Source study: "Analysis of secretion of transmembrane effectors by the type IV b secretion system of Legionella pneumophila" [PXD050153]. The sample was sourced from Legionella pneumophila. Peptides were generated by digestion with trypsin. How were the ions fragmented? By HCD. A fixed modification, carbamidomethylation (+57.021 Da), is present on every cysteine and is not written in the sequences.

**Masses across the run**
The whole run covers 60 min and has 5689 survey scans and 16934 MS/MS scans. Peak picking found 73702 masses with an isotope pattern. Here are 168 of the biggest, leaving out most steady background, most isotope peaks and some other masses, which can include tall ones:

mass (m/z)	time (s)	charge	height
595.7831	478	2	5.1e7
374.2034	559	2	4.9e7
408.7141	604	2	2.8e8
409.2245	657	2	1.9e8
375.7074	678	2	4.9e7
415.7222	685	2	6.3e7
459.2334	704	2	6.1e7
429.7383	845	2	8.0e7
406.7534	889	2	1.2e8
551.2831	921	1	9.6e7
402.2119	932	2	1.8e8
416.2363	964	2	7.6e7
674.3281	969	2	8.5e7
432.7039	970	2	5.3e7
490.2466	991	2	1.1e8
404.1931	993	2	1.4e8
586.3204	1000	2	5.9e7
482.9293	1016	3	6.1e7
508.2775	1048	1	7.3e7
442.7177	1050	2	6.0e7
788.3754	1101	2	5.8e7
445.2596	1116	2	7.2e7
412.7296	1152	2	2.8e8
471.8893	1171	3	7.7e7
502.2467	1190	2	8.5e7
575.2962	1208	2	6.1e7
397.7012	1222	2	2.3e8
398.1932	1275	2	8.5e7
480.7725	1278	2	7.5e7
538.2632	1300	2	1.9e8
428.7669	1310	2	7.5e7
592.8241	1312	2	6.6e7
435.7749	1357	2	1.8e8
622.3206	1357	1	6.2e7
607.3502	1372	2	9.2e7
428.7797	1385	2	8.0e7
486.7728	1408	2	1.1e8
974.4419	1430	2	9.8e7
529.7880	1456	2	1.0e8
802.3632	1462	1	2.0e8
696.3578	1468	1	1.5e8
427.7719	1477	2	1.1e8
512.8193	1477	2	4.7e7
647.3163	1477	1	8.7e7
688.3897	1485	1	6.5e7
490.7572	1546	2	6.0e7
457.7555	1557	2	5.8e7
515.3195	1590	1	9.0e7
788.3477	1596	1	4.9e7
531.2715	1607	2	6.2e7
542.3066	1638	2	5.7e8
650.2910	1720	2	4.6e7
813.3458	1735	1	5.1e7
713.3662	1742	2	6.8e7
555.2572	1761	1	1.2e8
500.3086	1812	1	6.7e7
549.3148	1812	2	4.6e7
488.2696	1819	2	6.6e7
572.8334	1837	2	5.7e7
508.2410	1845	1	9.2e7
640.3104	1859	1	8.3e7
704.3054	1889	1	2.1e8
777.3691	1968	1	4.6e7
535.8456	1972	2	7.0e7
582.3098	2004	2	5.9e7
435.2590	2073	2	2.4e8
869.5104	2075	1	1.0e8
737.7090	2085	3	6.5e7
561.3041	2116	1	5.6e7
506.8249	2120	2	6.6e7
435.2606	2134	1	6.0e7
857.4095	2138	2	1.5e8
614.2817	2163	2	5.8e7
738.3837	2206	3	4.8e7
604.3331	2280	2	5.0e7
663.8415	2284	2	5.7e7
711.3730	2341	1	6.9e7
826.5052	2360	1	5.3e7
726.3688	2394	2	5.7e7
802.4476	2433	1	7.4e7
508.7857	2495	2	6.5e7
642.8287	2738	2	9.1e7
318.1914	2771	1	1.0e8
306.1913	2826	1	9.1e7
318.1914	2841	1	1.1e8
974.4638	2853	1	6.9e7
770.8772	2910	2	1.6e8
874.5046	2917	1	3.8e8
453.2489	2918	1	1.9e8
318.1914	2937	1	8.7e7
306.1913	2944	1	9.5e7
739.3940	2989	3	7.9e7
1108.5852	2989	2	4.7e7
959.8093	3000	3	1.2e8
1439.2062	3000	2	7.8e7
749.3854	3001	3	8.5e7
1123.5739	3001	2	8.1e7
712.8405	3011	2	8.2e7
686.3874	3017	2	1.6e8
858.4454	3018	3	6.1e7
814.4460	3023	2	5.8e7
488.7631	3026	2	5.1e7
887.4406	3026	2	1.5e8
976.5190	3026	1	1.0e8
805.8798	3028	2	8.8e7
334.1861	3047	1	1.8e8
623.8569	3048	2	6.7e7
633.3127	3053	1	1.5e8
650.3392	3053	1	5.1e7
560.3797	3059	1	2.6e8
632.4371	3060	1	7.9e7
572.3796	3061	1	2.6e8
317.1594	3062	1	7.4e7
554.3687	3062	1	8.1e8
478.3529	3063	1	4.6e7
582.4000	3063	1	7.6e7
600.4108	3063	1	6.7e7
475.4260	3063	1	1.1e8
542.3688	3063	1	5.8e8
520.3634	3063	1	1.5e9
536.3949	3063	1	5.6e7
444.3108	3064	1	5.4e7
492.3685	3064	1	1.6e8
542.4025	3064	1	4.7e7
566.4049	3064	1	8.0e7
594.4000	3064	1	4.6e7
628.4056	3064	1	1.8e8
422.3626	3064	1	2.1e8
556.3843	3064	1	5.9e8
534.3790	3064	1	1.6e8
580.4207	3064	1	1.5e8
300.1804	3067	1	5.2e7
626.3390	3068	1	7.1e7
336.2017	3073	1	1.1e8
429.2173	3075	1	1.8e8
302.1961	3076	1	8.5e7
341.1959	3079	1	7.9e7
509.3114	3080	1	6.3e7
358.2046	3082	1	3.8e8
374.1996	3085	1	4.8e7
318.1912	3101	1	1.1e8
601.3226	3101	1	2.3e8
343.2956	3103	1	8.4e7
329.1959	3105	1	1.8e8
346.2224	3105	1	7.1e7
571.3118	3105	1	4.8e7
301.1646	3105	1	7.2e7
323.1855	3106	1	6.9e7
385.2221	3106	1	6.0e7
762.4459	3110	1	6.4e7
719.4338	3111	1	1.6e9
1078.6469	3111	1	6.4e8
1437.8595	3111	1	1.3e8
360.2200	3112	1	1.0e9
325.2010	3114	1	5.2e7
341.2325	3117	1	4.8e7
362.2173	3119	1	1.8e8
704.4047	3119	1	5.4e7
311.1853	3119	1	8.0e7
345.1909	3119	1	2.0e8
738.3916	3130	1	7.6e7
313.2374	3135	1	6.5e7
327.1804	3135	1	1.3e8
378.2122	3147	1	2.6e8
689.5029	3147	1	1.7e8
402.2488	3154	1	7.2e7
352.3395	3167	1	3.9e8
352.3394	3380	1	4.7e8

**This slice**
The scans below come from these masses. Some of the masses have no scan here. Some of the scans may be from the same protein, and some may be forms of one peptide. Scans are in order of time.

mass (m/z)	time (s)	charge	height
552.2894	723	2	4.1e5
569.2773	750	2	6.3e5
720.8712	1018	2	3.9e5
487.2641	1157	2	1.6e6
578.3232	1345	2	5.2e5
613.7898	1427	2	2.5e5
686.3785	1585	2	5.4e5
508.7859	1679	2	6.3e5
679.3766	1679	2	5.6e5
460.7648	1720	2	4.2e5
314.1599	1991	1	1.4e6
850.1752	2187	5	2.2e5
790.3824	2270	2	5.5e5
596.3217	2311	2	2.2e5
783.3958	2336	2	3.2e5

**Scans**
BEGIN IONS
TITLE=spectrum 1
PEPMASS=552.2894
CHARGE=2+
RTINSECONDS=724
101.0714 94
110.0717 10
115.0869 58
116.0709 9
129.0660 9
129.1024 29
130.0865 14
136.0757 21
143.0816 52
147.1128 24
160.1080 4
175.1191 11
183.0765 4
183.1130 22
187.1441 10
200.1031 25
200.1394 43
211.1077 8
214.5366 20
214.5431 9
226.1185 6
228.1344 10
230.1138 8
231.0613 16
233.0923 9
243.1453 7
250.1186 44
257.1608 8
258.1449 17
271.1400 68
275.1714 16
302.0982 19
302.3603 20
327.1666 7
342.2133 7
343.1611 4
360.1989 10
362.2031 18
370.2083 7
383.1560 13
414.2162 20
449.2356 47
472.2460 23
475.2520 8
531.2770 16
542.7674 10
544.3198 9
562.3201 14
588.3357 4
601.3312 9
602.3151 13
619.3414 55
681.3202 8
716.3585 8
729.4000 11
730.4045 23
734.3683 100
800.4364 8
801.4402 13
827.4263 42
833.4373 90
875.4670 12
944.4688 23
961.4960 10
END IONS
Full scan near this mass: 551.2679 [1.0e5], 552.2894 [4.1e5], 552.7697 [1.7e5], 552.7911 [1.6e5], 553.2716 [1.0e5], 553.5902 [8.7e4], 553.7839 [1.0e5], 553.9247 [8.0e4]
Assignment: AAQVDGLSSQK (prob. 99%)
Source protein: Co-chaperone protein DjlA (djlA, Q9X772)
Assigned peaks:
* 101.07 = imm(Q)
* 115.09 = a2+
* 129.10 = y1-H2O+
* 130.09 = y1-NH3+
* 143.08 = b2+
* 147.11 = y1+
* 200.10 = int AQ
* 200.14 = int QV-CO
* 228.13 = int QV
* 243.15 = a3+
* 257.16 = y2-H2O+
* 258.14 = y2-NH3+
* 271.14 = b3+
* 275.17 = y2+
* 342.21 = a4+
* 343.16 = int QVD
* 362.20 = y3+
* 370.21 = b4+
* 449.24 = y4+
* 472.25 = y9-H2O++
* 562.32 = y5+
* 601.33 = y6-H2O+
* 602.32 = y6-NH3+
* 619.34 = y6+
* 716.36 = y7-H2O+
* 734.37 = y7+
* 833.44 = y8+
* 944.47 = y9-NH3+
* 961.50 = y9+

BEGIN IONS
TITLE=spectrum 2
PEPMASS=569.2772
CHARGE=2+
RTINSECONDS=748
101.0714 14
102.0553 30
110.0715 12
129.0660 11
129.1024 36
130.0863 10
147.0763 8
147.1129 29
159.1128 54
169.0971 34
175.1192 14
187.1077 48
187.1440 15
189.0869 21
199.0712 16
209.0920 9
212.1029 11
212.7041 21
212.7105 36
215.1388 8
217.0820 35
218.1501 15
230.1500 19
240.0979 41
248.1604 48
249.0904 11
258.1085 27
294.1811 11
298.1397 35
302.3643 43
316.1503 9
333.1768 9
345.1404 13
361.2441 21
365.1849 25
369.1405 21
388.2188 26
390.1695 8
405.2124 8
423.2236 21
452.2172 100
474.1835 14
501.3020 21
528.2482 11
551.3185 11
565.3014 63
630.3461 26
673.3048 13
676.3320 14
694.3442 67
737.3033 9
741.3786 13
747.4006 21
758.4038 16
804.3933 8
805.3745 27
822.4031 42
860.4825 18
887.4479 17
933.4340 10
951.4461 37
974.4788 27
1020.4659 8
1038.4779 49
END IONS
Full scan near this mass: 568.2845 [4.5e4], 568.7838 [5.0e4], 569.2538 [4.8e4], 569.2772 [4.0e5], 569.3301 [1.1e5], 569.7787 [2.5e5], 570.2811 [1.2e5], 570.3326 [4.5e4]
Assignment: VSEQEISM[Oxidation]AK (prob. 99%)
Source protein: Co-chaperone protein DjlA (djlA, Q9X772)
Assigned peaks:
* 101.07 = imm(Q)
* 102.06 = imm(E)
* 129.10 = y1-H2O+
* 130.09 = y1-NH3+
* 147.11 = y1+
* 159.11 = a2+
* 169.10 = b2-H2O+
* 187.11 = b2+
* 189.09 = int SE-CO
* 199.07 = int SE-H2O
* 217.08 = int SE
* 218.15 = y2+
* 240.10 = int EQ-H2O
* 258.11 = int EQ
* 298.14 = b3-H2O+
* 316.15 = b3+
* 345.14 = int SEQ
* 365.18 = y3+
* 388.22 = y4-CH4SO+
* 452.22 = y4+
* 474.18 = int SEQE
* 501.30 = y5-CH4SO+
* 565.30 = y5+
* 630.35 = y6-CH4SO+
* 676.33 = y6-H2O+
* 694.34 = y6+
* 758.40 = y7-CH4SO+
* 804.39 = y7-H2O+
* 805.37 = y7-NH3+
* 822.40 = y7+
* 887.45 = y8-CH4SO+
* 933.43 = y8-H2O+
* 951.45 = y8+
* 974.48 = y9-CH4SO+
* 1020.47 = y9-H2O+
* 1038.48 = y9+

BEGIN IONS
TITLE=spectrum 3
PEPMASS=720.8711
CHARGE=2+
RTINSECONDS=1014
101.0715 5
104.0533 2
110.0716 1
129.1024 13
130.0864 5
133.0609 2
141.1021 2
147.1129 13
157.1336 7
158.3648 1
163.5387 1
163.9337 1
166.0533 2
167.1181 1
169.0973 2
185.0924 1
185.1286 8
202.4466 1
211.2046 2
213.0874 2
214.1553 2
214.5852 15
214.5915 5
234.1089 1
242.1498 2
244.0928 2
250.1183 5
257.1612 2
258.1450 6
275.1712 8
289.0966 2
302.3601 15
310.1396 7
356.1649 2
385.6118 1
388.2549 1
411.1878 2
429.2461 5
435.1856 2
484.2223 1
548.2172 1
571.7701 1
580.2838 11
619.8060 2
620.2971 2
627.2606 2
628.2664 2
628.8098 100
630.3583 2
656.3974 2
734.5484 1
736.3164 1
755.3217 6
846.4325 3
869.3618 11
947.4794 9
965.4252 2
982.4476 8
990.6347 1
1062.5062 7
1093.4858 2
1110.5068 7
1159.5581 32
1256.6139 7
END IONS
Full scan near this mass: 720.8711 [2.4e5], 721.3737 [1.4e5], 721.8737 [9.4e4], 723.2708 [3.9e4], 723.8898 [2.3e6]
Assignment: LAPPDTSEQNLQK (prob. 99%)
Source protein: GTP pyrophosphokinase (C3928_07335, A0A2S6EZH1)
Assigned peaks:
* 101.07 = imm(Q)
* 129.10 = y1-H2O+
* 130.09 = y1-NH3+
* 141.10 = int AP-CO
* 147.11 = y1+
* 157.13 = a2+
* 167.12 = b2-H2O+
* 169.10 = int AP
* 185.09 = int PD-CO
* 185.13 = b2+
* 213.09 = int PD
* 214.16 = int LQ-CO
* 242.15 = int LQ
* 257.16 = y2-H2O+
* 258.15 = y2-NH3+
* 275.17 = y2+
* 310.14 = int PPD
* 388.25 = y3+
* 411.19 = int PPDT
* 571.77 = y10-NH3++
* 580.28 = y10++
* 619.81 = y11-H2O++
* 620.30 = y11-NH3++
* 627.26 = int PPDTSE
* 628.81 = y11++
* 630.36 = y5+
* 846.43 = y7+
* 947.48 = y8+
* 1062.51 = y9+
* 1159.56 = y10+
* 1256.61 = y11+

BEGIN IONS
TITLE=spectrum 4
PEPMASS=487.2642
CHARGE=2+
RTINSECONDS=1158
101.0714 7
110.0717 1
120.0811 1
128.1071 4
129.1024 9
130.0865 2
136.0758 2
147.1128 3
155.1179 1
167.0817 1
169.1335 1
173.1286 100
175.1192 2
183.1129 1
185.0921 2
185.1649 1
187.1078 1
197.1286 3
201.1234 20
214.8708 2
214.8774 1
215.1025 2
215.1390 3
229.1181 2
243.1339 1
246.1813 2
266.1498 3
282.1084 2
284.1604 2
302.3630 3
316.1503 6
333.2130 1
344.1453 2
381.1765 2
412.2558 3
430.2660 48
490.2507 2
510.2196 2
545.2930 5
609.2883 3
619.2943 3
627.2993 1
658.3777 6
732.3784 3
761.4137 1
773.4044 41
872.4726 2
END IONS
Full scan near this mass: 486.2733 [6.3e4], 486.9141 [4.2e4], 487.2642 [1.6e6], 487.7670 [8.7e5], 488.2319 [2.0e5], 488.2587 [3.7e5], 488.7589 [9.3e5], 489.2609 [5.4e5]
Assignment: TVDIDPSVK (prob. 99%)
Source protein: Small ribosomal subunit protein uS13 (rpsM, Q5ZYM1)
Assigned peaks:
* 129.10 = y1-H2O+
* 130.09 = y1-NH3+
* 147.11 = y1+
* 167.08 = int PS-H2O
* 173.13 = a2+
* 183.11 = b2-H2O+
* 185.09 = int PS
* 187.11 = int SV
* 201.12 = b2+
* 215.10 = int VD
* 229.12 = int DI
* 246.18 = y2+
* 266.15 = int PSV-H2O
* 284.16 = int PSV
* 316.15 = b3+
* 333.21 = y3+
* 344.15 = int DID
* 412.26 = y4-H2O+
* 430.27 = y4+
* 545.29 = y5+
* 658.38 = y6+
* 773.40 = y7+
* 872.47 = y8+

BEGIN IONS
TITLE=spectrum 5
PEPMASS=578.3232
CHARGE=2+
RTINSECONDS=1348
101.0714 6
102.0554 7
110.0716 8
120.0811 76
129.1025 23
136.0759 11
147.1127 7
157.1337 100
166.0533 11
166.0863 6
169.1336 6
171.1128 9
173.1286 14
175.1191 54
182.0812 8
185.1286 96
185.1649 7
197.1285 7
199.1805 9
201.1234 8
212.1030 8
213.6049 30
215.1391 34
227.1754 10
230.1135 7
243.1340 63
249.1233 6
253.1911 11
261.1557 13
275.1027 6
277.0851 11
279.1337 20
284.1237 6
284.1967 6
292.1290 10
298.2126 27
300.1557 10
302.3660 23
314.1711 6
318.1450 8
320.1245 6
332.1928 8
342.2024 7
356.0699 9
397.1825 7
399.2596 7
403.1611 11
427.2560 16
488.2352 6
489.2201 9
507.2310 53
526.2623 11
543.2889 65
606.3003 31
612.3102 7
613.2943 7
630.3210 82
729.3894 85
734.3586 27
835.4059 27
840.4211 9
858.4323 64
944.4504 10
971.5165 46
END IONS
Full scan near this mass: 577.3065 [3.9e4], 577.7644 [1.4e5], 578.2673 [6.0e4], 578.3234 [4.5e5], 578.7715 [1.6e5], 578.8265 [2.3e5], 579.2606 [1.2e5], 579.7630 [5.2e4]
Assignment: ALLEVSPNANK (prob. 99%)
Source protein: Co-chaperone protein DjlA (djlA, Q9X772)
Assigned peaks:
* 102.06 = imm(E)
* 129.10 = y1-H2O+
* 147.11 = y1+
* 157.13 = a2+
* 185.13 = b2+
* 199.18 = int LL-CO
* 212.10 = int PN
* 215.14 = int LE-CO
* 227.18 = int LL
* 243.13 = int LE
* 261.16 = y2+
* 298.21 = b3+
* 332.19 = y3+
* 342.20 = int LEV
* 397.18 = int PNAN
* 399.26 = a4+
* 427.26 = b4+
* 526.26 = y5-NH3+
* 543.29 = y5+
* 612.31 = y6-H2O+
* 613.29 = y6-NH3+
* 630.32 = y6+
* 729.39 = y7+
* 840.42 = y8-H2O+
* 858.43 = y8+
* 971.52 = y9+

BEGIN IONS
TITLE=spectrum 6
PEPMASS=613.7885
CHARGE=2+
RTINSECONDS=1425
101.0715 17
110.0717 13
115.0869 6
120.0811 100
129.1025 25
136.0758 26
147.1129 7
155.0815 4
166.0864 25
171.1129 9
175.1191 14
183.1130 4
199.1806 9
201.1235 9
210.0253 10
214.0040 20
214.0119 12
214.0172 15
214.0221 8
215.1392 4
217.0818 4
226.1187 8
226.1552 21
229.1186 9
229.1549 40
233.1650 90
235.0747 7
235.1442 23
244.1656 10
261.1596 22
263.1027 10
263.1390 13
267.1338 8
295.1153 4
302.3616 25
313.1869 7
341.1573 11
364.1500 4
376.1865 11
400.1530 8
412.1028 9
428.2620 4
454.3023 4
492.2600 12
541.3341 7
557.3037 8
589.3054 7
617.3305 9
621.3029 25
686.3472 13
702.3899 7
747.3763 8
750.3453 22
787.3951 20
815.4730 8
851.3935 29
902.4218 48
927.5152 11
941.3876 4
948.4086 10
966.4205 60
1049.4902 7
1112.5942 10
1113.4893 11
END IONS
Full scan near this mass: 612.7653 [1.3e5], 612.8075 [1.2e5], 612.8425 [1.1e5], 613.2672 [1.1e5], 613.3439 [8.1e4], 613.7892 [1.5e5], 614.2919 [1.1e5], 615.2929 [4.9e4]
Assignment: LFDTEEAM[Oxidation]VR (prob. 99%)
Source protein: Chaperone protein ClpB (clpB, A0AAN5PKD1)
Assigned peaks:
* 120.08 = imm(F)
* 175.12 = y1+
* 233.17 = a2+
* 261.16 = b2+
* 364.15 = int FDT
* 376.19 = b3+
* 428.26 = y4-CH4SO+
* 492.26 = y4+
* 557.30 = y5-CH4SO+
* 621.30 = y5+
* 686.35 = y6-CH4SO+
* 750.35 = y6+
* 787.40 = y7-CH4SO+
* 851.39 = y7+
* 902.42 = y8-CH4SO+
* 948.41 = y8-H2O+
* 966.42 = y8+
* 1049.49 = y9-CH4SO+
* 1113.49 = y9+

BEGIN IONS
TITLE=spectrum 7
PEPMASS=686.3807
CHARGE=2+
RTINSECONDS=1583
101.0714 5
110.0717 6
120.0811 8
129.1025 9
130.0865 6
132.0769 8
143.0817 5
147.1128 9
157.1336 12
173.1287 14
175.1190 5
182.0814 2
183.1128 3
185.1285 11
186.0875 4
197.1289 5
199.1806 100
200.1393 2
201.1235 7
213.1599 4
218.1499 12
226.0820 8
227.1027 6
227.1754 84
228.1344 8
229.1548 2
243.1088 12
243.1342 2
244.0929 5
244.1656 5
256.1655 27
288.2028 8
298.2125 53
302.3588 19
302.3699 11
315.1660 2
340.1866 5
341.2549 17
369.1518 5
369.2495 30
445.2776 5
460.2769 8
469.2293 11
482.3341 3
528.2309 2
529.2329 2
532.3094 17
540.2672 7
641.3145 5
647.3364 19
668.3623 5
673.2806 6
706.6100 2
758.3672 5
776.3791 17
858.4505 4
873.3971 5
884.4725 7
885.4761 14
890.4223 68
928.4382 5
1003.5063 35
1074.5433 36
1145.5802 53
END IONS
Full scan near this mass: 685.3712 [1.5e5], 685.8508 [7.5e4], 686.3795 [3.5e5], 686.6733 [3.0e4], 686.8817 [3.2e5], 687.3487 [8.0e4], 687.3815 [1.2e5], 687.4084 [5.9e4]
Assignment: ILAAINEDSNLAK (prob. 99%)
Source protein: Chaperone protein ClpB (clpB, A0AAN5PKD1)
Assigned peaks:
* 129.10 = y1-H2O+
* 130.09 = y1-NH3+
* 143.08 = int AA
* 147.11 = y1+
* 157.13 = int LA-CO
* 185.13 = int LA
* 199.18 = a2+
* 200.14 = y2-H2O+
* 201.12 = y2-NH3+
* 218.15 = y2+
* 226.08 = int NE-H2O
* 227.18 = b2+
* 228.13 = int IN
* 244.09 = int NE
* 256.17 = int LAA
* 298.21 = b3+
* 315.17 = y6-H2O++
* 341.25 = a4+
* 369.25 = b4+
* 445.28 = y4+
* 482.33 = b5+
* 532.31 = y5+
* 647.34 = y6+
* 758.37 = y7-H2O+
* 776.38 = y7+
* 873.40 = y8-NH3+
* 890.42 = y8+
* 1003.51 = y9+
* 1074.54 = y10+
* 1145.58 = y11+

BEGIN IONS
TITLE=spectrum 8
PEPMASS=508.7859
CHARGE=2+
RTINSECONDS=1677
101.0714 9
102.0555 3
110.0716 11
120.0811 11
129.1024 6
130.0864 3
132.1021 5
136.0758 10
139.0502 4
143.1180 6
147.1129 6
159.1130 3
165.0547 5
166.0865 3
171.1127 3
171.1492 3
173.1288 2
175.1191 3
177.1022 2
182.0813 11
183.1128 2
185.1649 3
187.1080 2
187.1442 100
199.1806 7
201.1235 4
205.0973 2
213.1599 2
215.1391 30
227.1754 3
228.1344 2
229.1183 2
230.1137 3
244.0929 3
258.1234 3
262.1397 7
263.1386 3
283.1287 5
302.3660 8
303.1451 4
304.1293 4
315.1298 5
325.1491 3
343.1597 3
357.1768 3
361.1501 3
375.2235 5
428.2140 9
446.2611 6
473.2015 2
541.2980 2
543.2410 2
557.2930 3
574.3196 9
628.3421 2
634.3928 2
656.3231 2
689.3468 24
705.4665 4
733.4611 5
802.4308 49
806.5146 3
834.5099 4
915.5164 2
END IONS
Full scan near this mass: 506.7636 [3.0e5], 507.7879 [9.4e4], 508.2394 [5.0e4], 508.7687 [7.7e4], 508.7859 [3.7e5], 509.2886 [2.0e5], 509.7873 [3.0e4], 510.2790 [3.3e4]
Assignment: TLIDQALDK (prob. 99%)
Source protein: Chaperone protein ClpB (clpB, A0AAN5PKD1)
Assigned peaks:
* 101.07 = imm(Q)
* 129.10 = y1-H2O+
* 130.09 = y1-NH3+
* 147.11 = y1+
* 187.14 = a2+
* 199.18 = int LI-CO
* 201.12 = int ID-CO
* 215.14 = b2+
* 227.18 = int LI
* 229.12 = int ID
* 244.09 = int DQ
* 262.14 = y2+
* 315.13 = int DQA
* 357.18 = int IDQ
* 375.22 = y3+
* 428.21 = int IDQA
* 446.26 = y4+
* 557.29 = y5-NH3+
* 574.32 = y5+
* 689.35 = y6+
* 802.43 = y7+
* 915.52 = y8+

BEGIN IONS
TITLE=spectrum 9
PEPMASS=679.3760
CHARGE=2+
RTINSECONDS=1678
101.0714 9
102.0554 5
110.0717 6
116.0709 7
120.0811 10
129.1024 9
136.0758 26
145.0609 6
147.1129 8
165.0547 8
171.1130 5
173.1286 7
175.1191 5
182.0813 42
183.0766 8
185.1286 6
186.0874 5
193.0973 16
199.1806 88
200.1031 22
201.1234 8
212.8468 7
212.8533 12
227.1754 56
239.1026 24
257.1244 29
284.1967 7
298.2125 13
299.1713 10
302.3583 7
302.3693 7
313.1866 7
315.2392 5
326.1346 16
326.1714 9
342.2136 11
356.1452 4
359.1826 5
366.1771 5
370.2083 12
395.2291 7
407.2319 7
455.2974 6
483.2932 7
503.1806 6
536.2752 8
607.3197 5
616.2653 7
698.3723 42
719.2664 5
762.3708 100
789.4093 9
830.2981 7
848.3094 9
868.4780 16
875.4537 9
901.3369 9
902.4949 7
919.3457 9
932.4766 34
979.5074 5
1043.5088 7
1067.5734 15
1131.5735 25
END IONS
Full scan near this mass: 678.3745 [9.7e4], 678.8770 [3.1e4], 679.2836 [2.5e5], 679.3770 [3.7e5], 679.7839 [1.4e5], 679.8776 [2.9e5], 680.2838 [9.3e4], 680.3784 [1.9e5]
Assignment: LIAQGLPEEM[Oxidation]IK (prob. 99%)
Source protein: Co-chaperone protein DjlA (djlA, Q9X772)
Assigned peaks:
* 101.07 = imm(Q)
* 102.06 = imm(E)
* 129.10 = y1-H2O+
* 147.11 = y1+
* 199.18 = a2+
* 227.18 = b2+
* 257.12 = int AQG
* 298.21 = b3+
* 299.17 = int QGL
* 313.19 = int IAQ
* 356.15 = int PEE
* 370.21 = int IAQG
* 407.23 = y3+
* 455.30 = a5+
* 483.29 = b5+
* 503.18 = int PEEM[Oxidation]
* 536.28 = y4+
* 616.27 = int PEEM[Oxidation]I
* 698.37 = y6-CH4SO+
* 762.37 = y6+
* 868.48 = y8-CH4SO+
* 875.45 = y7+
* 932.48 = y8+
* 1043.51 = y9-NH3+
* 1067.57 = y10-CH4SO+
* 1131.57 = y10+

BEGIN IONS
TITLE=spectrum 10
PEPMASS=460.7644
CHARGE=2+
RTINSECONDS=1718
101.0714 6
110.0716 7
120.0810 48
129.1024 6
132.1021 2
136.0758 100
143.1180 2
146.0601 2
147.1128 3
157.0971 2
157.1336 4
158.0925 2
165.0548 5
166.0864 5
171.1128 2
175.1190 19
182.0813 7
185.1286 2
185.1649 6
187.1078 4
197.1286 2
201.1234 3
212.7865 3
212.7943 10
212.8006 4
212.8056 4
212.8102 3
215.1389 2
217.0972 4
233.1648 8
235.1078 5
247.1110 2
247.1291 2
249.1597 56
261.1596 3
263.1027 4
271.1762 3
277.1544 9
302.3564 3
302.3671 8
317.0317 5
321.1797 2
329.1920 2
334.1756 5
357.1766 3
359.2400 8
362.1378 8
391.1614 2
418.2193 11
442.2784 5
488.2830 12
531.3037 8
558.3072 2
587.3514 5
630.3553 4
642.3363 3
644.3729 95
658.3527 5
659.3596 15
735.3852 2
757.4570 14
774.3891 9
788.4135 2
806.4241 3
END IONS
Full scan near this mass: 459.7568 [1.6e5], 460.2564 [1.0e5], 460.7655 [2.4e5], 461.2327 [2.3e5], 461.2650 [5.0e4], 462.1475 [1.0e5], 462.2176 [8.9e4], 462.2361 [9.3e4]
Assignment: YLGVEALR (prob. 99%)
Source protein: Riboflavin biosynthesis protein RibBA (ribBA, A0A2S6F2C5)
Assigned peaks:
* 129.10 = int GV-CO
* 136.08 = imm(Y)
* 143.12 = int LG-CO
* 157.10 = int GV
* 157.13 = int AL-CO
* 158.09 = y1-NH3+
* 171.11 = int LG
* 175.12 = y1+
* 185.13 = int AL
* 249.16 = a2+
* 271.18 = y2-NH3+
* 277.15 = b2+
* 334.18 = b3+
* 357.18 = int GVEA
* 359.24 = y3+
* 488.28 = y4+
* 587.35 = y5+
* 644.37 = y6+
* 757.46 = y7+

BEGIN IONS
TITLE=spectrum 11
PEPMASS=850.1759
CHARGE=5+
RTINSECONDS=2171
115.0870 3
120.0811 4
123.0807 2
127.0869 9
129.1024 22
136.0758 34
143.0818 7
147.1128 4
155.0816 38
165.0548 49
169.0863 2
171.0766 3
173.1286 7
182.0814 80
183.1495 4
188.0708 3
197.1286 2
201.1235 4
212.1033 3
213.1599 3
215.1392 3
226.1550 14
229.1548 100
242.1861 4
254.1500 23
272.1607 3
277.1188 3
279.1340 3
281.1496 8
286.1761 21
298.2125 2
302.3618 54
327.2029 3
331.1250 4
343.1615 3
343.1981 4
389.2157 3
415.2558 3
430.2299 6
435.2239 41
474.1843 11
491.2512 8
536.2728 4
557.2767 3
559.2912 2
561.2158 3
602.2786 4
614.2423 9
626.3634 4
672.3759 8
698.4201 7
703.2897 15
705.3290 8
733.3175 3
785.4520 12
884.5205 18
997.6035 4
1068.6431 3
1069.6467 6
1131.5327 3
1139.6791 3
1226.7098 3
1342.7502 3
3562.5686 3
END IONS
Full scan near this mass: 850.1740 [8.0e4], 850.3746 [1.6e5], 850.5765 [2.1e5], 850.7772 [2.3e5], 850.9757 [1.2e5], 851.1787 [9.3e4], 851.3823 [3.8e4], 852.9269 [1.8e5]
Assignment: no reliable match

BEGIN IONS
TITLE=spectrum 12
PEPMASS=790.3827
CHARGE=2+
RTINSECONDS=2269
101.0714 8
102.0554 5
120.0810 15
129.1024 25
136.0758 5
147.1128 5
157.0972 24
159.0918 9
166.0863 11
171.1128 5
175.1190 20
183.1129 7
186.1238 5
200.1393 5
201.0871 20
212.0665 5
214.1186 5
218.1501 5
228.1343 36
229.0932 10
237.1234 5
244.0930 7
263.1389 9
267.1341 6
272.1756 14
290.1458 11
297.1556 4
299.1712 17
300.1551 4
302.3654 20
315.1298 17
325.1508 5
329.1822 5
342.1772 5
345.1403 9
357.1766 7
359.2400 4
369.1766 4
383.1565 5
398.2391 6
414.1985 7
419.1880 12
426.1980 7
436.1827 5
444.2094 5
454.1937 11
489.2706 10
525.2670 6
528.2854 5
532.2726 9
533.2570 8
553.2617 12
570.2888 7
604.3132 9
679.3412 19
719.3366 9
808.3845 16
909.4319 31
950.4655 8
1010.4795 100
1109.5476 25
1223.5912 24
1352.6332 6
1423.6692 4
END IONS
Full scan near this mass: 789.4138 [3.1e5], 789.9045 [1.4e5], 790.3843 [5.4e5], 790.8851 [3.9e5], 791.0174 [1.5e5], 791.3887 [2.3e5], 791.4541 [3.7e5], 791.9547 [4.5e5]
Assignment: GVAENVTTEFLEDR (prob. 99%)
Source protein: GTP pyrophosphokinase (C3928_07335, A0A2S6EZH1)
Assigned peaks:
* 102.06 = imm(E)
* 120.08 = imm(F)
* 129.10 = a2+
* 157.10 = b2+
* 171.11 = int VA
* 175.12 = y1+
* 186.12 = int NV-CO
* 200.14 = a3+
* 201.09 = int AE
* 214.12 = int NV
* 228.13 = b3+
* 244.09 = int EN
* 290.15 = y2+
* 300.16 = int VAE
* 315.13 = int AEN
* 329.18 = a4+
* 357.18 = b4+
* 414.20 = int VAEN
* 419.19 = y3+
* 444.21 = int ENVT
* 454.19 = b5-NH3+
* 532.27 = y4+
* 553.26 = b6-NH3+
* 570.29 = b6+
* 679.34 = y5+
* 808.38 = y6+
* 909.43 = y7+
* 1010.48 = y8+
* 1109.55 = y9+
* 1223.59 = y10+
* 1352.63 = y11+
* 1423.67 = y12+

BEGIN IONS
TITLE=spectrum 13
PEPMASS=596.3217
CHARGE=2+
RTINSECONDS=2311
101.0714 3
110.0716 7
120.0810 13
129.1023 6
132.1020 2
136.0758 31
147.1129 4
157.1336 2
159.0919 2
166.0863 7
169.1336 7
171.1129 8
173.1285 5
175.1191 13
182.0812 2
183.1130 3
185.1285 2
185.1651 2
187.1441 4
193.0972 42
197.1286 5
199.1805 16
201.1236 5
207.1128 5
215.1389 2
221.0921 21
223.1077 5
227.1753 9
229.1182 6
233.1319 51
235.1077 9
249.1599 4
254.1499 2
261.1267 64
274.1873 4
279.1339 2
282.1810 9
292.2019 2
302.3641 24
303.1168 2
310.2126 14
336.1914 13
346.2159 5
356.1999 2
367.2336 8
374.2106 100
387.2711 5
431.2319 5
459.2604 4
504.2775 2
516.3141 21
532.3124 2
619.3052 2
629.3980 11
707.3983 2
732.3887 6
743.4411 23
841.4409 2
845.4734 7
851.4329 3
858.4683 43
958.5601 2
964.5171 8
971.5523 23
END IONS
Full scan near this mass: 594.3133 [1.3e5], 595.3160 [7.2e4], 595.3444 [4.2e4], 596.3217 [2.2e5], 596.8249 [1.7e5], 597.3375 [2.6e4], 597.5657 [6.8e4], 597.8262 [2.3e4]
Assignment: GYLDNLELVR (prob. 99%)
Source protein: GTP pyrophosphokinase (C3928_07335, A0A2S6EZH1)
Assigned peaks:
* 136.08 = imm(Y)
* 175.12 = y1+
* 193.10 = a2+
* 221.09 = b2+
* 274.19 = y2+
* 387.27 = y3+
* 516.31 = y4+
* 629.40 = y5+
* 743.44 = y6+
* 841.44 = y7-NH3+
* 858.47 = y7+
* 971.55 = y8+

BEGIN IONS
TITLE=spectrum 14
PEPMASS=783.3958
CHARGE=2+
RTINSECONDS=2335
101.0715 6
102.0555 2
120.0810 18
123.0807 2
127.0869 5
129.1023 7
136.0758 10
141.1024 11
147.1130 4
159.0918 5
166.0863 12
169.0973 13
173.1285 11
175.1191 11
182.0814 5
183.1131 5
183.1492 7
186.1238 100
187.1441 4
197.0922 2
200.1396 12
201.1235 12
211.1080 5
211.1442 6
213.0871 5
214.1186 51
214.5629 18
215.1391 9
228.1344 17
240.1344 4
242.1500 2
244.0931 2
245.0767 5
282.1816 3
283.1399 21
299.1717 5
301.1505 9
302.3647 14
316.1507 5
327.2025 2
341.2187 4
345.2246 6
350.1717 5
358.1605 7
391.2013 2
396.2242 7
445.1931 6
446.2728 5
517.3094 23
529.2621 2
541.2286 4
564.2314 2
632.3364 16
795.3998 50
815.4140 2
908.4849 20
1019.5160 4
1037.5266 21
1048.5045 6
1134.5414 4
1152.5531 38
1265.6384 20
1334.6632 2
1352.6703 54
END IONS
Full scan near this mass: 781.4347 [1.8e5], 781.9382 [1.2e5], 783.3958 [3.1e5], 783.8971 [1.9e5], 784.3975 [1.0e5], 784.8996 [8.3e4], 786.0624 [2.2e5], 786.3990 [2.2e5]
Assignment: NVSLDEIYDATAVR (prob. 99%)
Source protein: GTP pyrophosphokinase (C3928_07335, A0A2S6EZH1)
Assigned peaks:
* 102.06 = imm(E)
* 136.08 = imm(Y)
* 173.13 = int SL-CO
* 175.12 = y1+
* 183.11 = int SL-H2O
* 186.12 = a2+
* 197.09 = b2-NH3+
* 201.12 = int SL
* 214.12 = b2+
* 245.08 = int DE
* 283.14 = b3-H2O+
* 301.15 = b3+
* 316.15 = int SLD
* 345.22 = y3+
* 358.16 = int LDE
* 396.22 = b4-H2O+
* 445.19 = int SLDE
* 446.27 = y4+
* 517.31 = y5+
* 529.26 = b5+
* 632.34 = y6+
* 795.40 = y7+
* 908.48 = y8+
* 1019.52 = y9-H2O+
* 1037.53 = y9+
* 1134.54 = y10-H2O+
* 1152.55 = y10+
* 1265.64 = y11+
* 1334.66 = y12-H2O+
* 1352.67 = y12+

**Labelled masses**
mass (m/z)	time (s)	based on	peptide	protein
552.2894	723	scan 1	AAQVDGLSSQK	djlA
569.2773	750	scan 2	VSEQEISM[Oxidation]AK	djlA
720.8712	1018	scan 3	LAPPDTSEQNLQK	GTP pyrophosphokinase (A0A2S6EZH1)
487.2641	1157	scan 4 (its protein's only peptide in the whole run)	TVDIDPSVK	rpsM (rests on one peptide)
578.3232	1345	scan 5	ALLEVSPNANK	djlA
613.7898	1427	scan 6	LFDTEEAM[Oxidation]VR	clpB
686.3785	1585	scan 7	ILAAINEDSNLAK	clpB
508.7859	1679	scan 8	TLIDQALDK	clpB
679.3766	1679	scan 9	LIAQGLPEEM[Oxidation]IK	djlA
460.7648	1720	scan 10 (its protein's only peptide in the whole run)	YLGVEALR	ribBA (rests on one peptide)
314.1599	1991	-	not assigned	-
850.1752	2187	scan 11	not assigned	-
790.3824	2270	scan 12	GVAENVTTEFLEDR	GTP pyrophosphokinase (A0A2S6EZH1)
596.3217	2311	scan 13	GYLDNLELVR	GTP pyrophosphokinase (A0A2S6EZH1)
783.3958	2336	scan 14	NVSLDEIYDATAVR	GTP pyrophosphokinase (A0A2S6EZH1)

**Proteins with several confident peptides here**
- Scans 1, 2, 5 and 9: 4 peptides of Co-chaperone protein DjlA (djlA, Q9X772). These scans cover residues 86-95, 153-163, 234-244 and 263-274 of its 296 residues.
- Scans 3, 12, 13 and 14: 4 peptides of GTP pyrophosphokinase (C3928_07335, A0A2S6EZH1). These scans cover residues 29-38, 272-285, 395-408 and 562-574 of its 734 residues.
- Scans 6, 7 and 8: 3 peptides of Chaperone protein ClpB (clpB, A0AAN5PKD1). These scans cover residues 62-70, 112-124 and 622-631 of its 858 residues.